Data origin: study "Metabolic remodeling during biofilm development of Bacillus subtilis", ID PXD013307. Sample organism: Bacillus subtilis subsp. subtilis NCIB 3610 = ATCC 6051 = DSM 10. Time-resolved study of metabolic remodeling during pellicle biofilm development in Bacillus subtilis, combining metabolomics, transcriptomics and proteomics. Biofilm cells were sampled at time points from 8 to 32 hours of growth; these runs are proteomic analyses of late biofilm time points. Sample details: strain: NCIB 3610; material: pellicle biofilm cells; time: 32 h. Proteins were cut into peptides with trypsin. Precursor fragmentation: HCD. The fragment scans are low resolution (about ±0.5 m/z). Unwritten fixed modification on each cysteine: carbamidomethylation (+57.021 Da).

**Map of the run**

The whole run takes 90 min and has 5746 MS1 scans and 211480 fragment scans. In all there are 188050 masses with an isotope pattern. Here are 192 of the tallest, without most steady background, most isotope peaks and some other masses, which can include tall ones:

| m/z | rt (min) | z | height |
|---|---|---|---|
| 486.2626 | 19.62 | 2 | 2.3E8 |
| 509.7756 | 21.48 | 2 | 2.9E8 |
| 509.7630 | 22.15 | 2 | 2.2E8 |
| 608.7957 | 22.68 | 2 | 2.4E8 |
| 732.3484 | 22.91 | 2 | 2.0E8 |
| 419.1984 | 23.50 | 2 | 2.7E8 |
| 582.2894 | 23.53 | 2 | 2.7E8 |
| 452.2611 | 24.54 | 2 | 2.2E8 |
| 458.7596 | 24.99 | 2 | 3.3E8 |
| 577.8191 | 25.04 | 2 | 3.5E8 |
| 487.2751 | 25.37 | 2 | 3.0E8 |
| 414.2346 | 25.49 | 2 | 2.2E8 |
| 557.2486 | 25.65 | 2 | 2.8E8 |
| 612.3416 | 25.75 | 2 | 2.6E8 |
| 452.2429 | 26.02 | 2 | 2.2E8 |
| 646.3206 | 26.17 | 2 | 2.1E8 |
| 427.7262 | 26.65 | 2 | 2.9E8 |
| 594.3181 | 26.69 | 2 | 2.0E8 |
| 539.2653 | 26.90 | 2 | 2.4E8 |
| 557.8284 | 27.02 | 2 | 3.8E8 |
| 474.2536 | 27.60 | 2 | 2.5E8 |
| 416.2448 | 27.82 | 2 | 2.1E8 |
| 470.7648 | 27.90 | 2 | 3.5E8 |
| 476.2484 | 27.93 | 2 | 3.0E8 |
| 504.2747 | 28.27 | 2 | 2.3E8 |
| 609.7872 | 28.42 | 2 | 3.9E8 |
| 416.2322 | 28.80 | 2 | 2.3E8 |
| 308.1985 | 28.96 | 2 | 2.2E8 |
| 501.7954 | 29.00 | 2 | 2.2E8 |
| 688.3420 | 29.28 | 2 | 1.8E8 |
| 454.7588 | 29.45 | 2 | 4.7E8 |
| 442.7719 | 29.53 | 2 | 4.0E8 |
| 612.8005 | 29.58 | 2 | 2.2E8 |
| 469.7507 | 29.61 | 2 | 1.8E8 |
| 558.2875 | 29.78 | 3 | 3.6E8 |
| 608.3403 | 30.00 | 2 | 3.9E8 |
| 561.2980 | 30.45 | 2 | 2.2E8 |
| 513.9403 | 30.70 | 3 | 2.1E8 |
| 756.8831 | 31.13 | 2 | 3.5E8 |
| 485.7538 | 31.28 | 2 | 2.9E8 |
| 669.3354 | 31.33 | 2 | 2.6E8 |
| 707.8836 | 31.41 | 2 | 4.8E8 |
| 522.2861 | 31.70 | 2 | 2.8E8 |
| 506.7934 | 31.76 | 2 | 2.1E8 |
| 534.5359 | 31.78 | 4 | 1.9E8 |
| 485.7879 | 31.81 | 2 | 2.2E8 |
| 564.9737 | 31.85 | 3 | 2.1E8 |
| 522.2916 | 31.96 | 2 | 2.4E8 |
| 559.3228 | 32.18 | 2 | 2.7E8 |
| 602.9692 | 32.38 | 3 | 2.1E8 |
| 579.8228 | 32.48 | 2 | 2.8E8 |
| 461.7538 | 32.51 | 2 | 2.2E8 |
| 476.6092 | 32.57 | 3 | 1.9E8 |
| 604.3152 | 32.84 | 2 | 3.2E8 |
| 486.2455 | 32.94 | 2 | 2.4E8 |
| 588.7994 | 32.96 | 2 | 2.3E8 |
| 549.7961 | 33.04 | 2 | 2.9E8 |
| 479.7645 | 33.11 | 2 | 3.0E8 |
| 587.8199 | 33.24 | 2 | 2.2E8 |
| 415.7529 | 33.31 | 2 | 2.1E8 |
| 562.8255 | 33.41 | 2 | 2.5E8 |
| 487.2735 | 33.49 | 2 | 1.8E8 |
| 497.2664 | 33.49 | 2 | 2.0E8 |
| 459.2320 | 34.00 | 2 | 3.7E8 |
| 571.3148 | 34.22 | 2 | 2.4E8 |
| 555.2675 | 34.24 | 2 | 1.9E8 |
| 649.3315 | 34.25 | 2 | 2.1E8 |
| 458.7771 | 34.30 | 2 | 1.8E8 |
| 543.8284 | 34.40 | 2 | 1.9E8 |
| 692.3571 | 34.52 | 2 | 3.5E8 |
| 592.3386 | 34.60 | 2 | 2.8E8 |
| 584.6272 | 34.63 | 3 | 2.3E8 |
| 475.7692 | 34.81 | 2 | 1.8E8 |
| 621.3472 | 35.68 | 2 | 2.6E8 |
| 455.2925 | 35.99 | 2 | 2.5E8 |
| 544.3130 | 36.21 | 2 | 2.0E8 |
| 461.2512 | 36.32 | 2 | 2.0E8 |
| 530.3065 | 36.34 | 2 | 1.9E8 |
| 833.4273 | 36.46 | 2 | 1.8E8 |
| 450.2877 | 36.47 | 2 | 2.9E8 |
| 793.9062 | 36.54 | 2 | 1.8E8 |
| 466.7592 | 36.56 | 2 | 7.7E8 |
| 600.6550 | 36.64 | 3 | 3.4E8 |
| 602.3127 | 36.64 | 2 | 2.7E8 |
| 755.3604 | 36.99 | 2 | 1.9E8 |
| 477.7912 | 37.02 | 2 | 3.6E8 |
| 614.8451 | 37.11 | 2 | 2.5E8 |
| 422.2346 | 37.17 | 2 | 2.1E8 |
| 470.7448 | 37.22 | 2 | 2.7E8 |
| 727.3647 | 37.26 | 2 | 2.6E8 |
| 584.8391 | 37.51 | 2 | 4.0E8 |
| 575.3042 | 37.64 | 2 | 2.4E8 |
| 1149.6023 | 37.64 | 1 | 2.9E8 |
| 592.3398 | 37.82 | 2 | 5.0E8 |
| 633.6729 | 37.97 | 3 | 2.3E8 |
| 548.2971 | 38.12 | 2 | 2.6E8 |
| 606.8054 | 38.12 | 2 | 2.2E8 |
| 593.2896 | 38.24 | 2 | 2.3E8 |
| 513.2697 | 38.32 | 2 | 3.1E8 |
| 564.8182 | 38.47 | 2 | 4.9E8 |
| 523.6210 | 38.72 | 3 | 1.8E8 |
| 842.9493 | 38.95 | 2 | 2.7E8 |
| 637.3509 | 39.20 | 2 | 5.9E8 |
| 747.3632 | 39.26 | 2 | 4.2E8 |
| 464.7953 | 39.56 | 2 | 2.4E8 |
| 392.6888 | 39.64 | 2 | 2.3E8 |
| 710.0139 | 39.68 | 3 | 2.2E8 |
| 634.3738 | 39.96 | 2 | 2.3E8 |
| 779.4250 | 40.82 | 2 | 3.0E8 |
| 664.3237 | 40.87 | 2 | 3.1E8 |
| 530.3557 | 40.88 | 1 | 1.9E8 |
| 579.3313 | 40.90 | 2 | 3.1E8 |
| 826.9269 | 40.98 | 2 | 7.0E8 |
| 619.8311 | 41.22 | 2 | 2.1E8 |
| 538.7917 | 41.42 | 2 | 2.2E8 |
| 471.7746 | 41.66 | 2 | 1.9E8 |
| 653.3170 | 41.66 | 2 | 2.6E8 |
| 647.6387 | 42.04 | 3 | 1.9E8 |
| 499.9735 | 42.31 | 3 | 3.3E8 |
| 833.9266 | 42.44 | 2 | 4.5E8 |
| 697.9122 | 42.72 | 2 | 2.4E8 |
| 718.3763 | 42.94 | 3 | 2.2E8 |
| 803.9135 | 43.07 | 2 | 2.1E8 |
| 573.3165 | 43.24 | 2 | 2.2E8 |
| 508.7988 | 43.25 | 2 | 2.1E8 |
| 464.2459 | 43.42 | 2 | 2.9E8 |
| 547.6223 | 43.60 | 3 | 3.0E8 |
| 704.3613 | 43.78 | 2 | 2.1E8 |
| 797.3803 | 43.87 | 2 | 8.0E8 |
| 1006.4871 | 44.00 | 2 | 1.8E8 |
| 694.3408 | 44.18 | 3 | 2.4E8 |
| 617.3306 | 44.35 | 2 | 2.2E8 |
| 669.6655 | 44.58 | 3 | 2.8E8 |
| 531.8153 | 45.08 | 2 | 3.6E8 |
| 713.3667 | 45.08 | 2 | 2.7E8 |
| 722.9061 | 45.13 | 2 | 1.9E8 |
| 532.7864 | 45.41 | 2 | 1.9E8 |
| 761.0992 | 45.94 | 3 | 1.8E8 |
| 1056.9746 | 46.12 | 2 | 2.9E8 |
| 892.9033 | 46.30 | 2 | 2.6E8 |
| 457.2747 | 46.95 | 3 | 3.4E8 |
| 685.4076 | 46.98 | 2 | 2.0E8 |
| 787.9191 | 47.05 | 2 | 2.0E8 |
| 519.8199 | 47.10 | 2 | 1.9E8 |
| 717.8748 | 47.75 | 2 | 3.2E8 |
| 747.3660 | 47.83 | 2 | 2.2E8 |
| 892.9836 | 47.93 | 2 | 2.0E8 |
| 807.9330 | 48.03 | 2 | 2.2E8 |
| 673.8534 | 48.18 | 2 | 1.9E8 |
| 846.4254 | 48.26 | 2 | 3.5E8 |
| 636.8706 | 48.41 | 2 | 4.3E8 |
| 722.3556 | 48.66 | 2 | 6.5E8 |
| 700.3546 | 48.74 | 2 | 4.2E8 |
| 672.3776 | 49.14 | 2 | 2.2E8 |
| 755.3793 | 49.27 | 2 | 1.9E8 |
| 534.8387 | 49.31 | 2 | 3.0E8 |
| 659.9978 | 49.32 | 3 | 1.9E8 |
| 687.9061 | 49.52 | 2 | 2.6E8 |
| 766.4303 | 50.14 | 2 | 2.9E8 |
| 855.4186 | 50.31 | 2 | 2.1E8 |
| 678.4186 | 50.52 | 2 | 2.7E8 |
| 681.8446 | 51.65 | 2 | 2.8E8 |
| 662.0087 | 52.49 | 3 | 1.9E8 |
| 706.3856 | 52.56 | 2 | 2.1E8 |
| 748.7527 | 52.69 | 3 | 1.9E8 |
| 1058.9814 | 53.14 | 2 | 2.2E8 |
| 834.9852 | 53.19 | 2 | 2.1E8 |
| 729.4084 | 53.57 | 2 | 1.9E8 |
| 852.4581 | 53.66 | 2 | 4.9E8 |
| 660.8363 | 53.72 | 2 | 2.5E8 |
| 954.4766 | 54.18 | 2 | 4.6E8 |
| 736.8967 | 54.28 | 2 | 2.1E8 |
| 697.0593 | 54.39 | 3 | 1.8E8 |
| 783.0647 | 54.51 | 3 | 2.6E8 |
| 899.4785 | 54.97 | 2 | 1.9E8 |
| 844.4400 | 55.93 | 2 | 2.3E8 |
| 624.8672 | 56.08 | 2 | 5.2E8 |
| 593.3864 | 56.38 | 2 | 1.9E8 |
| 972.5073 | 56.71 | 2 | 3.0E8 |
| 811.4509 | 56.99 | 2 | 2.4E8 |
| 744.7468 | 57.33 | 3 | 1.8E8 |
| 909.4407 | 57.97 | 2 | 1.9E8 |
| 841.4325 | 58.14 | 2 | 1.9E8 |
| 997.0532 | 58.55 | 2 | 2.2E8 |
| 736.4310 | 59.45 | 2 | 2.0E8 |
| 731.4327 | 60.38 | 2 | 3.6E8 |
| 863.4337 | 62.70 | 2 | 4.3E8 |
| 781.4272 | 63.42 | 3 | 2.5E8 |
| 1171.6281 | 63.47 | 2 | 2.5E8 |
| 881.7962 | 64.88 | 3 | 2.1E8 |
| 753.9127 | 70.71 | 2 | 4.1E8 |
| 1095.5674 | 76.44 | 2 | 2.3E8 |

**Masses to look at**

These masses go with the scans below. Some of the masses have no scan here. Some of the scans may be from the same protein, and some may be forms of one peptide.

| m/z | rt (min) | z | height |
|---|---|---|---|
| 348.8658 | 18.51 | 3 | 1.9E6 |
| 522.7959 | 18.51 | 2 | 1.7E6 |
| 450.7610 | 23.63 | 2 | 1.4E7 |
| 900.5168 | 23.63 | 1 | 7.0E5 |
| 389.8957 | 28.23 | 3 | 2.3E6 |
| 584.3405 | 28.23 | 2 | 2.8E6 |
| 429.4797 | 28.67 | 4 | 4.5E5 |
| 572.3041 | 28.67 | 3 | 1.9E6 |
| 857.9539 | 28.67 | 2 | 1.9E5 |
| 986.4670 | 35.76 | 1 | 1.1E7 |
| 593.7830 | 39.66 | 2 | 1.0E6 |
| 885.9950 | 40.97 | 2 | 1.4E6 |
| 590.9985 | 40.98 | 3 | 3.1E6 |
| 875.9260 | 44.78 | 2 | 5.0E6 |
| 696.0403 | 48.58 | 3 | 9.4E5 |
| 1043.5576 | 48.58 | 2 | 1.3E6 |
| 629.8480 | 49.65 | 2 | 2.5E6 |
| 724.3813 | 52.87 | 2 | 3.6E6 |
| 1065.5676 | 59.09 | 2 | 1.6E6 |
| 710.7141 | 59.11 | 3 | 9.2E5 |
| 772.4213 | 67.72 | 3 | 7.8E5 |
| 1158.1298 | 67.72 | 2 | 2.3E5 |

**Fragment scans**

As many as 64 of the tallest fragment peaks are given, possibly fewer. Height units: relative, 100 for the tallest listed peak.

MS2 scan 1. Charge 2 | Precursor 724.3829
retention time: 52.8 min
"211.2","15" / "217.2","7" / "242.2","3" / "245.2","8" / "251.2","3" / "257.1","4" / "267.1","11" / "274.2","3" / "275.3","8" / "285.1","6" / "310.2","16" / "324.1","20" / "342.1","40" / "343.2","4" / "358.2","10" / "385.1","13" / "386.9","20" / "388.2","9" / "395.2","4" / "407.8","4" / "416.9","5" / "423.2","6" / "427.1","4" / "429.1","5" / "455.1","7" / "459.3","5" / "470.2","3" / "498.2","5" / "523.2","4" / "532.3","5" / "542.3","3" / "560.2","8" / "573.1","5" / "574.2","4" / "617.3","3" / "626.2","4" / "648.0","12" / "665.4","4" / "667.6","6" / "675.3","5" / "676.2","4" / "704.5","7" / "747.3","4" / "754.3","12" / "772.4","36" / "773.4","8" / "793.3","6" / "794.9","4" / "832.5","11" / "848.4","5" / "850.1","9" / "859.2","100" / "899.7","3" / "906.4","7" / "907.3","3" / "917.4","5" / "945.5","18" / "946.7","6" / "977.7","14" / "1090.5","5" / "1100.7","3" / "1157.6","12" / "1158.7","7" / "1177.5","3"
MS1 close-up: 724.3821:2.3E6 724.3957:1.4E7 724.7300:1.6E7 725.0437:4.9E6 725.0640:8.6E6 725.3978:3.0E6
ID: IPFLAIEDCIEK
Confidence: very likely, 90%
Other possibilities: -
Fragment assignments:
211.2	b2
977.7	y8
358.2	b3
388.2	y6-H2O++
906.4	y7
793.3	y6
1090.5	y9
532.3	y4-NH3
542.3	b5
907.3	y7 isotope
899.7	b8

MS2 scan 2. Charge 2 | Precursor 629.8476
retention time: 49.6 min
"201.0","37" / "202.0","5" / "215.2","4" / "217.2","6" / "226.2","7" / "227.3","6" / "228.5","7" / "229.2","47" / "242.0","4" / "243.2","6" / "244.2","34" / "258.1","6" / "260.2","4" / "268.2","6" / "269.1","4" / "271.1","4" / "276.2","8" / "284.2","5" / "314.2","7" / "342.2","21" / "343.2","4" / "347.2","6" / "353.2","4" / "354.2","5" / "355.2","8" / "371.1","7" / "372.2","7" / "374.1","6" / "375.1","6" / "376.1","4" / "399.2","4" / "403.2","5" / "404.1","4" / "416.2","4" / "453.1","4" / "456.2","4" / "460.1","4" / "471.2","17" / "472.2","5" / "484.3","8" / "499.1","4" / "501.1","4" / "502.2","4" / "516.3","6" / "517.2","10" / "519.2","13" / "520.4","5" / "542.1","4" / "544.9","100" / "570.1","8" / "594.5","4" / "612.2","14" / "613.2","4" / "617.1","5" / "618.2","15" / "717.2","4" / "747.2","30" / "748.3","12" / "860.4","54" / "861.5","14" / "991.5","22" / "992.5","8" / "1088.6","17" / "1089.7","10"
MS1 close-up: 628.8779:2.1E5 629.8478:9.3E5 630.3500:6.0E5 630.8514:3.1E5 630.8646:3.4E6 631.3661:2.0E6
ID: AVPMIEVFQPK
Confidence: near certain, 99%
Other possibilities: -
Fragment assignments:
544.9	y9++
860.4	y7
244.2	y2
747.2	y6
991.5	y8
1088.6	y9
618.2	y5
861.5	y7 isotope
519.2	y4
748.3	y6 isotope
1089.7	y9 isotope
484.3	a5
992.5	y8 isotope
355.2	y3-NH3
372.2	y3
371.1	a4
268.2	b3
520.4	y4 isotope
354.2	y3-H2O
502.2	y4-NH3
399.2	b4

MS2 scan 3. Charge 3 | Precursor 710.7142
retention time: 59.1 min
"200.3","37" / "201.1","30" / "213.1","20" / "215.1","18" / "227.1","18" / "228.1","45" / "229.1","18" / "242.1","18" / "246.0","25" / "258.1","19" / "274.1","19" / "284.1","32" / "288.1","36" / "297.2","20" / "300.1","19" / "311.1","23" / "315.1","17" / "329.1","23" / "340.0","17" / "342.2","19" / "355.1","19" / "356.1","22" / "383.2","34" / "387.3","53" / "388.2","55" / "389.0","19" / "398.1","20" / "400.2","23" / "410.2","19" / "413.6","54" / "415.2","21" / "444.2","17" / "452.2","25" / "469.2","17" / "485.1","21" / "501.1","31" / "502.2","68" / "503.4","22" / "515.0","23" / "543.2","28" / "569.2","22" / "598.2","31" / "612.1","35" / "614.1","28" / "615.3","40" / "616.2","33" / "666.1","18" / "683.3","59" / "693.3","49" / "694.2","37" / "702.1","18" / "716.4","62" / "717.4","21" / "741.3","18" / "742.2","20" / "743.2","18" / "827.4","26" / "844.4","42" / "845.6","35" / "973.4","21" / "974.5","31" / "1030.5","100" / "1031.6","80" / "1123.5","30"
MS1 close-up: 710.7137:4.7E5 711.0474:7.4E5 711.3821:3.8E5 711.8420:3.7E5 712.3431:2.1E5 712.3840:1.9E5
ID: NICLLGATGSIGEQTLDVLR
Confidence: near certain, 99%
Other possibilities: -
Fragment assignments:
1030.5	y9
1031.6	y9 isotope
502.2	y4
716.4	y6
388.2	b3
387.3	y3
228.1	b2
844.4	y7
615.3	y5
288.1	y2
501.1	b4
503.4	y4 isotope
717.4	y6 isotope
485.1	y4-NH3 or b10-H2O++
973.4	y8
742.2	b7
389.0	b3 isotope

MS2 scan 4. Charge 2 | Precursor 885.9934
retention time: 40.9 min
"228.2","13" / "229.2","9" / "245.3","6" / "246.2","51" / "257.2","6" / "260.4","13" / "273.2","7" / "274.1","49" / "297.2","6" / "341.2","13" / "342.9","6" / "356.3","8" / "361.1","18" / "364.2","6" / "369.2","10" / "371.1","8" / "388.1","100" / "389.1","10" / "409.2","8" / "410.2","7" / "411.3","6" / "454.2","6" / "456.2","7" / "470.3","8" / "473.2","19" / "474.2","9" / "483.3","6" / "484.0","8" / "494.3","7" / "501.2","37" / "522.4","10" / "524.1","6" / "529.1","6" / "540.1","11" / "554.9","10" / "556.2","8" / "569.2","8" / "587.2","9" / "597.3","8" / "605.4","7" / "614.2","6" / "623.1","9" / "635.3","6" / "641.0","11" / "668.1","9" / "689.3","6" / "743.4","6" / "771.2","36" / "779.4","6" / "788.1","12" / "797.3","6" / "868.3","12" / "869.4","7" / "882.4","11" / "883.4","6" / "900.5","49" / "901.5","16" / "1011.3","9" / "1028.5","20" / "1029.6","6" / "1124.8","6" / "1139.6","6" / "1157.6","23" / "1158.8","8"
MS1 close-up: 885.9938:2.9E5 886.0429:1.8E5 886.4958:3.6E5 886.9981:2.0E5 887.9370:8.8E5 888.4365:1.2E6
ID: CLNLLEKPNGGTITIK
Confidence: near certain, 99%
Other possibilities: -
Fragment assignments:
388.1	b3
246.2	a2
274.1	b2
900.5	y9
501.2	b4
1157.6	y11
1028.5	y10
473.2	a4
361.1	y3
901.5	y9 isotope
882.4	y9-H2O
389.1	b3 isotope
371.1	b3-NH3
484.0	b4-NH3
597.3	b5-NH3
456.2	y4-H2O
689.3	y7
614.2	b5
743.4	b6
483.3	b4-H2O
1029.6	y10 isotope

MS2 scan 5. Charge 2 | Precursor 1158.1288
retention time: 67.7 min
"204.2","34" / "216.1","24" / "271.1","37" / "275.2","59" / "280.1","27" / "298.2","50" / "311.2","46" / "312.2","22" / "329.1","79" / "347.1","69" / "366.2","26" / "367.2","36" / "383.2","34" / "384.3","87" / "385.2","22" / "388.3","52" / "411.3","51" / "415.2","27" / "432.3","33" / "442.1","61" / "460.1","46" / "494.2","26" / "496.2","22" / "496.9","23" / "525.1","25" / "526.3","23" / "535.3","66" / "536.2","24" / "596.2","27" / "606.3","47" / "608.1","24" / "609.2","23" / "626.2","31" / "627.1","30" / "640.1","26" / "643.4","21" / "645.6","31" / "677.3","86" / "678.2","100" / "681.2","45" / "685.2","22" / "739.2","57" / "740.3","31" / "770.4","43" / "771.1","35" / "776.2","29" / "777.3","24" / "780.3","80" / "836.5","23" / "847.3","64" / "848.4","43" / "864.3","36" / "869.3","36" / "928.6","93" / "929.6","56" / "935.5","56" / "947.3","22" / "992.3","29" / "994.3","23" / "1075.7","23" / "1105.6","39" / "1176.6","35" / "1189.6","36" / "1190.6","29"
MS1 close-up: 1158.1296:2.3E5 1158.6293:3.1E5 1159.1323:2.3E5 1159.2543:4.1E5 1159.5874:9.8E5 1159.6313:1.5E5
ID: IGGTMPTVLNAANEVAVAAFLAGK
Confidence: near certain, 99%
Other possibilities: -
Fragment assignments:
928.6	y19++ or y10-H2O
677.3	y7
329.1	b4
535.3	y5
847.3	y9
442.1	b5-H2O
275.2	y3
739.2	b8-H2O
388.3	y4
606.3	y6
460.1	b5
848.4	y9 isotope
1189.6	y12
204.2	y2
740.3	b8-H2O isotope
776.2	y8
1190.6	y12 isotope
640.1	b7-H2O
536.2	y5 isotope
1075.7	y11
994.3	y20++

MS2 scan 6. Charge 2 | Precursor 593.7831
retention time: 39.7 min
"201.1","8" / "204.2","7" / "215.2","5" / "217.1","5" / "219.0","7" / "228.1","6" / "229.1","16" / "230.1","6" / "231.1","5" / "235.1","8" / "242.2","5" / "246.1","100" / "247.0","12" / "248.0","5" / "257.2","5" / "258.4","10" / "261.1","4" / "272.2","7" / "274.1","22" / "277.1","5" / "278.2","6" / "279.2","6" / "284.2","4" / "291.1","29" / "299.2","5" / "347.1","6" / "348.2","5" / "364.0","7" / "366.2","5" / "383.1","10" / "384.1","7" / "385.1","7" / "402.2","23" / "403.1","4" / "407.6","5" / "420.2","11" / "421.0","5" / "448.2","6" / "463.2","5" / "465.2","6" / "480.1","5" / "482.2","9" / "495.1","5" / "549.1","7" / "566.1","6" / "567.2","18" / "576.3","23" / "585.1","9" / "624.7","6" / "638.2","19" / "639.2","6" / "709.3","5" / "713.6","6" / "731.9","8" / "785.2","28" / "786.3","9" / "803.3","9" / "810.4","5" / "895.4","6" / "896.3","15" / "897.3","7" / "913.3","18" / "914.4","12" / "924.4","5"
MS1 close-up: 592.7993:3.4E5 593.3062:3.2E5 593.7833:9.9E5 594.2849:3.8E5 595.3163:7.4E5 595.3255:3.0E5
ID: CLQFAFESGK
Confidence: near certain, 99%
Other possibilities: -
Fragment assignments:
246.1	a2
291.1	y3
785.2	y7
402.2	b3
274.1	b2
638.2	y6
567.2	y5
913.3	y8
896.3	b7
914.4	y8 isotope
420.2	y4
786.3	y7 isotope
897.3	b7 isotope
204.2	y2
385.1	b3-NH3
895.4	y8-H2O
639.2	y6 isotope

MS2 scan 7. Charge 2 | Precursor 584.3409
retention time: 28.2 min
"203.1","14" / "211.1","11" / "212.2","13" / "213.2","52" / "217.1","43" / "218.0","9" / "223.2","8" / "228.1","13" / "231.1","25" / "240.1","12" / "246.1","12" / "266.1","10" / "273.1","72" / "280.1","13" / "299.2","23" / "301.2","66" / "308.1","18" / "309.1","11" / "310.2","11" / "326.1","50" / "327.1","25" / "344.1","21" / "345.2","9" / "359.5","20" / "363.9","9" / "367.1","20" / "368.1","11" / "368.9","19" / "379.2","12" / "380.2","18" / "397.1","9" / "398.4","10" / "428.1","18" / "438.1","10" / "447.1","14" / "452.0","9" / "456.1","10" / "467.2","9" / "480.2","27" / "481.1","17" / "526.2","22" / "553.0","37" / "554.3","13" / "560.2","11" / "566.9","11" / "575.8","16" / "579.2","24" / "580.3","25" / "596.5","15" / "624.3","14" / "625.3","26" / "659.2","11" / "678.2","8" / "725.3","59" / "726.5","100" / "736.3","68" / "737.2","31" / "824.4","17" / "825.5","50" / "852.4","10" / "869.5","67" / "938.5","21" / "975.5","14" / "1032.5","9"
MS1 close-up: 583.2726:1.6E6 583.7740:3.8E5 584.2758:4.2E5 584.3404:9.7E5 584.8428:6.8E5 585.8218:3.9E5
ID: ETLVTAGHIVK
Confidence: near certain, 99%
Other possibilities: -
Fragment assignments:
725.3	y7
326.1	b3-H2O
553.0	y5
231.1	b2
526.2	b5-H2O
344.1	b3
824.4	y8
624.3	y6
203.1	a2
228.1	y2-H2O
246.1	y2

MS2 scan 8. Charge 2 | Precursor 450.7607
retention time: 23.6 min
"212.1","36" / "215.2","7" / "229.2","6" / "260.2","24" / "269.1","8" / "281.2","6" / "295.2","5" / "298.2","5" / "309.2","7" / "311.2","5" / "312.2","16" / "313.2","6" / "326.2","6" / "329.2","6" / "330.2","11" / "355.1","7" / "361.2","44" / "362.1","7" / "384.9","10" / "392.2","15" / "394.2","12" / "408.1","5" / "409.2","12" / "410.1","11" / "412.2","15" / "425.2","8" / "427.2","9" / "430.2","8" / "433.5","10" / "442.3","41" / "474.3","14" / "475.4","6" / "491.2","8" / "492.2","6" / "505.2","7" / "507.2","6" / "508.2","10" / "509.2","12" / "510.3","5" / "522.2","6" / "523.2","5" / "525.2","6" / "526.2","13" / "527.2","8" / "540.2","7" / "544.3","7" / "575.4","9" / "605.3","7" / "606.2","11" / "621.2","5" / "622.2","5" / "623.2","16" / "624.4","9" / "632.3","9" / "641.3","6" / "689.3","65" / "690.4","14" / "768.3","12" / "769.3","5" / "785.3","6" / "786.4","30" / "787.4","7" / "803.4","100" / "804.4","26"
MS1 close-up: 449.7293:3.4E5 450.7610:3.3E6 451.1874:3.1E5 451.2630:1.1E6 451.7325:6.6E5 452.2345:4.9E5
ID: PNGGTITIK
Confidence: near certain, 99%
Other possibilities: -
Fragment assignments:
803.4	y8
689.3	y7
361.2	y3
212.1	b2
786.4	y8-NH3
804.4	y8 isotope
260.2	y2
623.2	b7-H2O
690.4	y7 isotope
474.3	y4
409.2	b5-H2O
427.2	b5
632.3	y6
575.4	y5
269.1	b3
362.1	y3 isotope
787.4	y8-NH3 isotope
540.2	b6
641.3	b7
522.2	b6-H2O
475.4	y4 isotope
326.2	b4

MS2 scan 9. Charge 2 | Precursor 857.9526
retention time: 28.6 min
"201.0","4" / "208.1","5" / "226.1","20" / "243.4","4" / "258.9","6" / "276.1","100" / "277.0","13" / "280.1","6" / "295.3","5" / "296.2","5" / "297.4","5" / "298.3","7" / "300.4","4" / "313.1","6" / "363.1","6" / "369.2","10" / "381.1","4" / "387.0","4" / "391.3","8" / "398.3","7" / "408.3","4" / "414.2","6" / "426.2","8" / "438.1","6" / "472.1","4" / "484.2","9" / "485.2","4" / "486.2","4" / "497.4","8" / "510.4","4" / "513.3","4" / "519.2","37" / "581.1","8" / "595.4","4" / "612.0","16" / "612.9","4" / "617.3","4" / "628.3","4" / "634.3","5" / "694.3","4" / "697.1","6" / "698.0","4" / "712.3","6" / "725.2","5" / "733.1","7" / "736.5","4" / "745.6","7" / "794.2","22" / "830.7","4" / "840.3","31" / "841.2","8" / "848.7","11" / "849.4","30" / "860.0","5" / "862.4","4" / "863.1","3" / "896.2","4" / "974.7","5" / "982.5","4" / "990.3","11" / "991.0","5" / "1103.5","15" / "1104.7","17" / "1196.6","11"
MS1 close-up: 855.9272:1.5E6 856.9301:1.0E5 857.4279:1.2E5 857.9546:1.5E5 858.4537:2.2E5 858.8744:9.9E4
ID: KPSLADIQEVDKDTR
Confidence: near certain, 99%
Other possibilities: -
Fragment assignments:
276.1	y2
519.2	y4
794.2	y14++
226.1	b2
612.0	b6
1103.5	y9
990.3	y8
1196.6	b11
848.7	p-H2O++
426.2	b4
497.4	b5
391.3	y3
398.3	a4
313.1	b3
725.2	b7
208.1	b2-H2O
295.3	b3-H2O
634.3	y5
862.4	y7
408.3	b4-H2O
982.5	b9
617.3	y5-NH3
612.9	b6 isotope
595.4	b6-NH3

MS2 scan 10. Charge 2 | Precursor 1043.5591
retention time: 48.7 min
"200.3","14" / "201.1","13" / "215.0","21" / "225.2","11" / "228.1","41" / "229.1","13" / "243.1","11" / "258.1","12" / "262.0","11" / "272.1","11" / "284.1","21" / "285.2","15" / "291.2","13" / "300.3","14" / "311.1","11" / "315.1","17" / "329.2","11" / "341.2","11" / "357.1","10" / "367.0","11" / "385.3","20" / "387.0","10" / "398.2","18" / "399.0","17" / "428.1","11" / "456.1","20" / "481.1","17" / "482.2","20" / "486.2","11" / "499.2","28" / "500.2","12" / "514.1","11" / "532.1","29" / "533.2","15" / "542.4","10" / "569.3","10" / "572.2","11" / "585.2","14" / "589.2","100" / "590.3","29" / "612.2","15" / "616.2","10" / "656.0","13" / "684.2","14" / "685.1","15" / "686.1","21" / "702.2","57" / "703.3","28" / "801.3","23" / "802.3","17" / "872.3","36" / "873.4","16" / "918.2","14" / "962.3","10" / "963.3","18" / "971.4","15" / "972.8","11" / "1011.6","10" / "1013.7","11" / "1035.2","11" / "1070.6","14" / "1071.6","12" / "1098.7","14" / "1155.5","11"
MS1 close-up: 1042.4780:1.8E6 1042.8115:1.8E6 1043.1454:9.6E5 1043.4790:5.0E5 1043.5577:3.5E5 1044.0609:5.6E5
ID: NISTTIAEGEVVAVIGPSGSGK
Confidence: very likely, 90%
Other possibilities: -
Fragment assignments:
589.2	y7
702.2	y8
228.1	b2
872.3	y10
590.3	y7 isotope
532.1	y6
703.3	y8 isotope
499.2	b5-H2O
801.3	y9
398.2	b4-H2O
315.1	b3
873.4	y10 isotope
971.4	y11
612.2	b6-H2O
1070.6	y12
684.2	b7-NH3 or y8-H2O
291.2	y3
1071.6	y12 isotope
572.2	y7-NH3
514.1	y6-H2O
486.2	y11++

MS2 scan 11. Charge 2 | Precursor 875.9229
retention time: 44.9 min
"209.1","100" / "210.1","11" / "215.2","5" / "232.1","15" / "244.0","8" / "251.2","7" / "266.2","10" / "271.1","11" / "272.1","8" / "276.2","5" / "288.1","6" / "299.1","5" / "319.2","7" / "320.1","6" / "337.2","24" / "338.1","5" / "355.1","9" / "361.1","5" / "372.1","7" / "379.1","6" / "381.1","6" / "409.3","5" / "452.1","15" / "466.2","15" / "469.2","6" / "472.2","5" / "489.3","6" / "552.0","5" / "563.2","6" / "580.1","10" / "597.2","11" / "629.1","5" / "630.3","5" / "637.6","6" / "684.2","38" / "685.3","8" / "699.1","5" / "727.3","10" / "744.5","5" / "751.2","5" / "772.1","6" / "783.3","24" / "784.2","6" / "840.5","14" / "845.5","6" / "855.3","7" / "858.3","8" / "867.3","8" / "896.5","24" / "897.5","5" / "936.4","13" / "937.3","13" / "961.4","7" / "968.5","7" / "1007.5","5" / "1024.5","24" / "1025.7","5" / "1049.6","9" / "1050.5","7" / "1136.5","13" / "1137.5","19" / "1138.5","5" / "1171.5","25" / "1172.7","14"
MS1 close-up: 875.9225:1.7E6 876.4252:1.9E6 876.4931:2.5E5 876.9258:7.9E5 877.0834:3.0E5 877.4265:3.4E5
ID: AHQDQFQLVSMSFGR
Confidence: near certain, 99%
Other possibilities: -
Fragment assignments:
209.1	b2
684.2	y6
1171.5	y10
783.3	y7
337.2	b3
896.5	y8
1024.5	y9
1137.5	b10-NH3
452.1	b4
466.2	y4
232.1	y2
840.5	y14++
1172.7	y10 isotope
1136.5	b10-H2O
597.2	y5
727.3	b6
580.1	b5
1049.6	b9-H2O
685.3	y6 isotope
319.2	b3-H2O
968.5	b8
855.3	b7
379.1	y3
784.2	y7 isotope
563.2	b5-NH3
897.5	y8 isotope
1025.7	y9 isotope
1138.5	b10-NH3 isotope
361.1	y3-H2O
1007.5	y9-NH3

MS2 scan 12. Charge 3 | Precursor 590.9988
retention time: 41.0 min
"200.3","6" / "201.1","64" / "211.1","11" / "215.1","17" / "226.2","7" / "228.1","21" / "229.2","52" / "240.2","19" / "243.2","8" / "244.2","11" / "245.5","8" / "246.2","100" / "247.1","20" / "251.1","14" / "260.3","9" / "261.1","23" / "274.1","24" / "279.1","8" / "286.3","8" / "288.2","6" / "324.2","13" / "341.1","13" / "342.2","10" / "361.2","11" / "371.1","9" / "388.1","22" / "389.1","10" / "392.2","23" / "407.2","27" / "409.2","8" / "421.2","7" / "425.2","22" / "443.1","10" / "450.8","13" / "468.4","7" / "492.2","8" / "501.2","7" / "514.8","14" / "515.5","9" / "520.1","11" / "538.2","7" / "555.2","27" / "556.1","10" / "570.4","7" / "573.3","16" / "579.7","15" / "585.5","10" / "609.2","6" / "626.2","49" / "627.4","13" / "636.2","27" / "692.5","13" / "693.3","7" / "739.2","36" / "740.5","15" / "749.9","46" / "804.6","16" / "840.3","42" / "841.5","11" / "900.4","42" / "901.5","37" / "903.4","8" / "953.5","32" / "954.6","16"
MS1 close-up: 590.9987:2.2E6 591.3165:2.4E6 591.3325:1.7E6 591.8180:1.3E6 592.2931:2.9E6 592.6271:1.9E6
The same neutral mass as scan 4, in a different charge state and at about the same time. Recurring here: scan 4's b2, b3, b4, y3 and y9.
ID: CLNLLEKPNGGTITIK
Confidence: near certain, 99%
Other possibilities: -
Fragment assignments:
246.2	a2
749.9	y14++
900.4	y9
636.2	y12++
274.1	b2
388.1	b3
579.7	y11++
514.8	y10++
450.8	y9++
692.5	y13++
361.2	y3
260.3	y2
371.1	b3-NH3
243.2	y2-NH3
501.2	b4
288.2	y5++

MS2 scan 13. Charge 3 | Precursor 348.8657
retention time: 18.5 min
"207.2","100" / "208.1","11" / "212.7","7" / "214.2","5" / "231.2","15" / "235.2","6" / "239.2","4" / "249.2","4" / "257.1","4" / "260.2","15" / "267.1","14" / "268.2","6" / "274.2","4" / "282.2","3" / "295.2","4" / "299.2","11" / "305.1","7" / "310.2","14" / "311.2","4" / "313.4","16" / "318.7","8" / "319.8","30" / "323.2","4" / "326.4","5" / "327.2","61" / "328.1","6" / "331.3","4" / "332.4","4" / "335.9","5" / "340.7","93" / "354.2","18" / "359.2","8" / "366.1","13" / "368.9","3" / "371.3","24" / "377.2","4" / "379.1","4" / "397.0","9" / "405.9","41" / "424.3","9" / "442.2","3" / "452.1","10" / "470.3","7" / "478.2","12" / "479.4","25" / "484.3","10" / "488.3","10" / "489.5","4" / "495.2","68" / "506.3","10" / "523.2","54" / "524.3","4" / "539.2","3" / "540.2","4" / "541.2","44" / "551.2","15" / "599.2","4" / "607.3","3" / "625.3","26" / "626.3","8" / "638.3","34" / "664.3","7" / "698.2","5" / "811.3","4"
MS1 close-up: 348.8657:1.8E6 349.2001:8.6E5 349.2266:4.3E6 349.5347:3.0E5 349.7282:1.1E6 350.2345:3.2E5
ID: SFGKHEVLK
Confidence: near certain, 99%
Other possibilities: -
Fragment assignments:
207.2	a2
405.9	y7++
625.3	y5
479.4	y8++
313.4	y5++
260.2	y2
488.3	y4
397.0	y7-H2O++
359.2	y3
626.3	y5 isotope
235.2	b2
377.2	y6++
274.2	b3-H2O

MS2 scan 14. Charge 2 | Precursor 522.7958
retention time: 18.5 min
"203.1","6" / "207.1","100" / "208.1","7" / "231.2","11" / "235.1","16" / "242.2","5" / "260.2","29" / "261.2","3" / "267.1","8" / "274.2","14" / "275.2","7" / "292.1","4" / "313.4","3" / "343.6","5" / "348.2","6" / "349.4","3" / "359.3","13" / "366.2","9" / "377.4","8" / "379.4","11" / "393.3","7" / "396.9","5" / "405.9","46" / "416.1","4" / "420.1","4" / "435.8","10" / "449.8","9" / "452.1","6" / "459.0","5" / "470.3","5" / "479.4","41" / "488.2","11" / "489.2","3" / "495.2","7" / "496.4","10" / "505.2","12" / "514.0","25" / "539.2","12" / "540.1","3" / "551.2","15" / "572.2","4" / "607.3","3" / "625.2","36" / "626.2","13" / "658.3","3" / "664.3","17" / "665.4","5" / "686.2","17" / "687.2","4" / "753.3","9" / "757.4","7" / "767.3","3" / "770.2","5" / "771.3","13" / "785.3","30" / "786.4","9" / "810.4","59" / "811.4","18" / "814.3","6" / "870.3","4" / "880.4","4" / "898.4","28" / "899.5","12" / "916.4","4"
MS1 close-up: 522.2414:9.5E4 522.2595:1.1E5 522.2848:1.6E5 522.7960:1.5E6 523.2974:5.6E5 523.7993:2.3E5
The same neutral mass as scan 13, in a different charge state and at about the same time. The peaks in common include that scan's b2, y2, y3, y4, y5, y6++, y7++ and y8++.
ID: SFGKHEVLK
Confidence: near certain, 99%
Other possibilities: -
Fragment assignments:
207.1	a2
810.4	y7
405.9	y7++
479.4	y8++
625.2	y5
785.3	b7
260.2	y2
898.4	b8
514.0	p-H2O++
811.4	y7 isotope
686.2	b6
235.1	b2
274.2	b3-H2O
359.3	y3
626.2	y5 isotope
539.2	b5-H2O
899.5	b8 isotope
488.2	y4
753.3	y6
786.4	b7 isotope
449.8	b8++
377.4	y6++
242.2	y2-H2O
880.4	b8-H2O
687.2	b6 isotope
292.1	b3
420.1	b4
767.3	b7-H2O
607.3	y5-H2O
658.3	a6
489.2	y4 isotope

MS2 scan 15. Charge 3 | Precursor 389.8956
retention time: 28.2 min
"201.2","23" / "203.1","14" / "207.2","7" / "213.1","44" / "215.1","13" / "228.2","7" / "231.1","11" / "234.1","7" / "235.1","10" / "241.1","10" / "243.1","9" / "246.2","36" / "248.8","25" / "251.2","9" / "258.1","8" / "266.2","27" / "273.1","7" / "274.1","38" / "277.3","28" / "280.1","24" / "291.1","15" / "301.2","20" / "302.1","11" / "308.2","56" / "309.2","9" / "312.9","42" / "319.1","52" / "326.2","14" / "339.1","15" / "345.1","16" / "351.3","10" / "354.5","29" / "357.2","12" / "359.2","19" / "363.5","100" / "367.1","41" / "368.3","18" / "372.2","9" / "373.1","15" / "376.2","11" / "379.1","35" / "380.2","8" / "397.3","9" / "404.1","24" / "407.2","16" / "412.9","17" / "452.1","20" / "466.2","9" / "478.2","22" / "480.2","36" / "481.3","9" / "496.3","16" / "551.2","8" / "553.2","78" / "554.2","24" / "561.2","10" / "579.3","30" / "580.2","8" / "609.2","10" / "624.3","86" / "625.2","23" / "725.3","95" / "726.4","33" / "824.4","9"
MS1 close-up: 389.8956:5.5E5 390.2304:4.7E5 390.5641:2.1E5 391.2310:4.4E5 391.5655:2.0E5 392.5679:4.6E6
The same neutral mass as scan 7, at another charge and at about the same time. Recurring here: that scan's b2, y2, y5, y6, y7 and y8.
ID: ETLVTAGHIVK
Confidence: near certain, 99%
Other possibilities: -
Fragment assignments:
363.5	y7++
725.3	y7
624.3	y6
553.2	y5
308.2	b6++
312.9	y6++
246.2	y2
726.4	y7 isotope
277.3	y5++
248.8	y4++
554.2	y5 isotope
625.2	y6 isotope
359.2	y3
412.9	y8++
496.3	y4
326.2	b3-H2O
231.1	b2
824.4	y8
228.2	y2-H2O
273.1	b5++

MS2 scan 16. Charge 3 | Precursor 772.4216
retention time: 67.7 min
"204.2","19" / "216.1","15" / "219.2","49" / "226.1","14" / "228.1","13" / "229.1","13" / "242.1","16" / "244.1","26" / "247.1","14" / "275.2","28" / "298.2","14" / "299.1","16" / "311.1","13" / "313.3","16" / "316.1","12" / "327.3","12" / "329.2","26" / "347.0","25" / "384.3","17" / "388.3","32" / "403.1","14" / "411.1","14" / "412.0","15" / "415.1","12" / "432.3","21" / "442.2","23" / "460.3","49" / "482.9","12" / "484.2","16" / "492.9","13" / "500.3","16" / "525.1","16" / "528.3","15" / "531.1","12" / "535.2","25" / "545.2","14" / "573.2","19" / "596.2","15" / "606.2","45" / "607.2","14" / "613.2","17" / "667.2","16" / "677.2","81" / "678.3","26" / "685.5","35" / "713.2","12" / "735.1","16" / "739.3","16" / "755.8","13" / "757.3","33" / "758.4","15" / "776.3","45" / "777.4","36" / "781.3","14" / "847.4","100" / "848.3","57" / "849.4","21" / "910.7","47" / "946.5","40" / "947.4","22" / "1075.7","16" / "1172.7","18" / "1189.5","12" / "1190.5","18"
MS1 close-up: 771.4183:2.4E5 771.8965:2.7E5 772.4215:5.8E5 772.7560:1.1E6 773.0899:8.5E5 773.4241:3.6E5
Same neutral mass as scan 5, at another charge and at about the same time. Shared peaks include that scan's y4, y5, y6, y7, y8, y9, y11 and y12.
ID: IGGTMPTVLNAANEVAVAAFLAGK
Confidence: near certain, 99%
Other possibilities: -
Fragment assignments:
847.4	y9
677.2	y7
848.3	y9 isotope
460.3	b5
776.3	y8
606.2	y6
946.5	y10
685.5	b14++
757.3	b8
388.3	y4
275.2	y3
329.2	b4
678.3	y7 isotope
535.2	y5
442.2	b5-H2O
947.4	y10 isotope
204.2	y2
1075.7	y11
735.1	b15++
739.3	b8-H2O
758.4	b8 isotope
607.2	y6 isotope
311.1	b4-H2O
228.1	b3
1189.5	y12

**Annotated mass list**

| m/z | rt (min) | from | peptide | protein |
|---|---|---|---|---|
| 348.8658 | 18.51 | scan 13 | SFGKHEVLK | artM |
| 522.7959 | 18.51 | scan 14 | SFGKHEVLK | artM |
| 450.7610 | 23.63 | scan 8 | PNGGTITIK | artM |
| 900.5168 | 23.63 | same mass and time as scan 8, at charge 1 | PNGGTITIK | artM |
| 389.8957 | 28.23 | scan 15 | ETLVTAGHIVK | dxr |
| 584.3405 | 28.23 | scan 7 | ETLVTAGHIVK | dxr |
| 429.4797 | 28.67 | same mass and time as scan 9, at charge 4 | KPSLADIQEVDKDTR | dxr |
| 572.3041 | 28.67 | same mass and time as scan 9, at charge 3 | KPSLADIQEVDKDTR | dxr |
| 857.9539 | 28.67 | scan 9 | KPSLADIQEVDKDTR | dxr |
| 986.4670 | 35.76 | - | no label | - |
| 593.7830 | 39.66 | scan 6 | CLQFAFESGK | dxr |
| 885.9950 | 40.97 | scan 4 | CLNLLEKPNGGTITIK | artM |
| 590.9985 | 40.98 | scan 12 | CLNLLEKPNGGTITIK | artM |
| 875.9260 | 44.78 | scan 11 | AHQDQFQLVSMSFGR | dxr |
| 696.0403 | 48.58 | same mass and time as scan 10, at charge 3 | NISTTIAEGEVVAVIGPSGSGK | artM |
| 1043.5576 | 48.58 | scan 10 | NISTTIAEGEVVAVIGPSGSGK | artM |
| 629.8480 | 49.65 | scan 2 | AVPMIEVFQPK | dxr |
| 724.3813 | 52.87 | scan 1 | IPFLAIEDCIEK | dxr |
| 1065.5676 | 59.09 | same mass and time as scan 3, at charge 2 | NICLLGATGSIGEQTLDVLR | dxr |
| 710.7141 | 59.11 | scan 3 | NICLLGATGSIGEQTLDVLR | dxr |
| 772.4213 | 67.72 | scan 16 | IGGTMPTVLNAANEVAVAAFLAGK | dxr |
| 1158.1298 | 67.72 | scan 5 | IGGTMPTVLNAANEVAVAAFLAGK | dxr |

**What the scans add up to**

- Scans 1, 2, 3, 5, 6, 7, 9, 11, 15 and 16: 8 peptides of 1-deoxy-D-xylulose 5-phosphate reductoisomerase (dxr, O31753). These scans cover residues 3-37, 42-52, 124-134, 306-351 and 361-375 of its 383 residues.
- Scans 4, 8, 10, 12, 13 and 14: 4 peptides of Arginine transport ATP-binding protein ArtM (artM, P54537). These scans cover residues 10-40 and 46-61 of its 240 residues.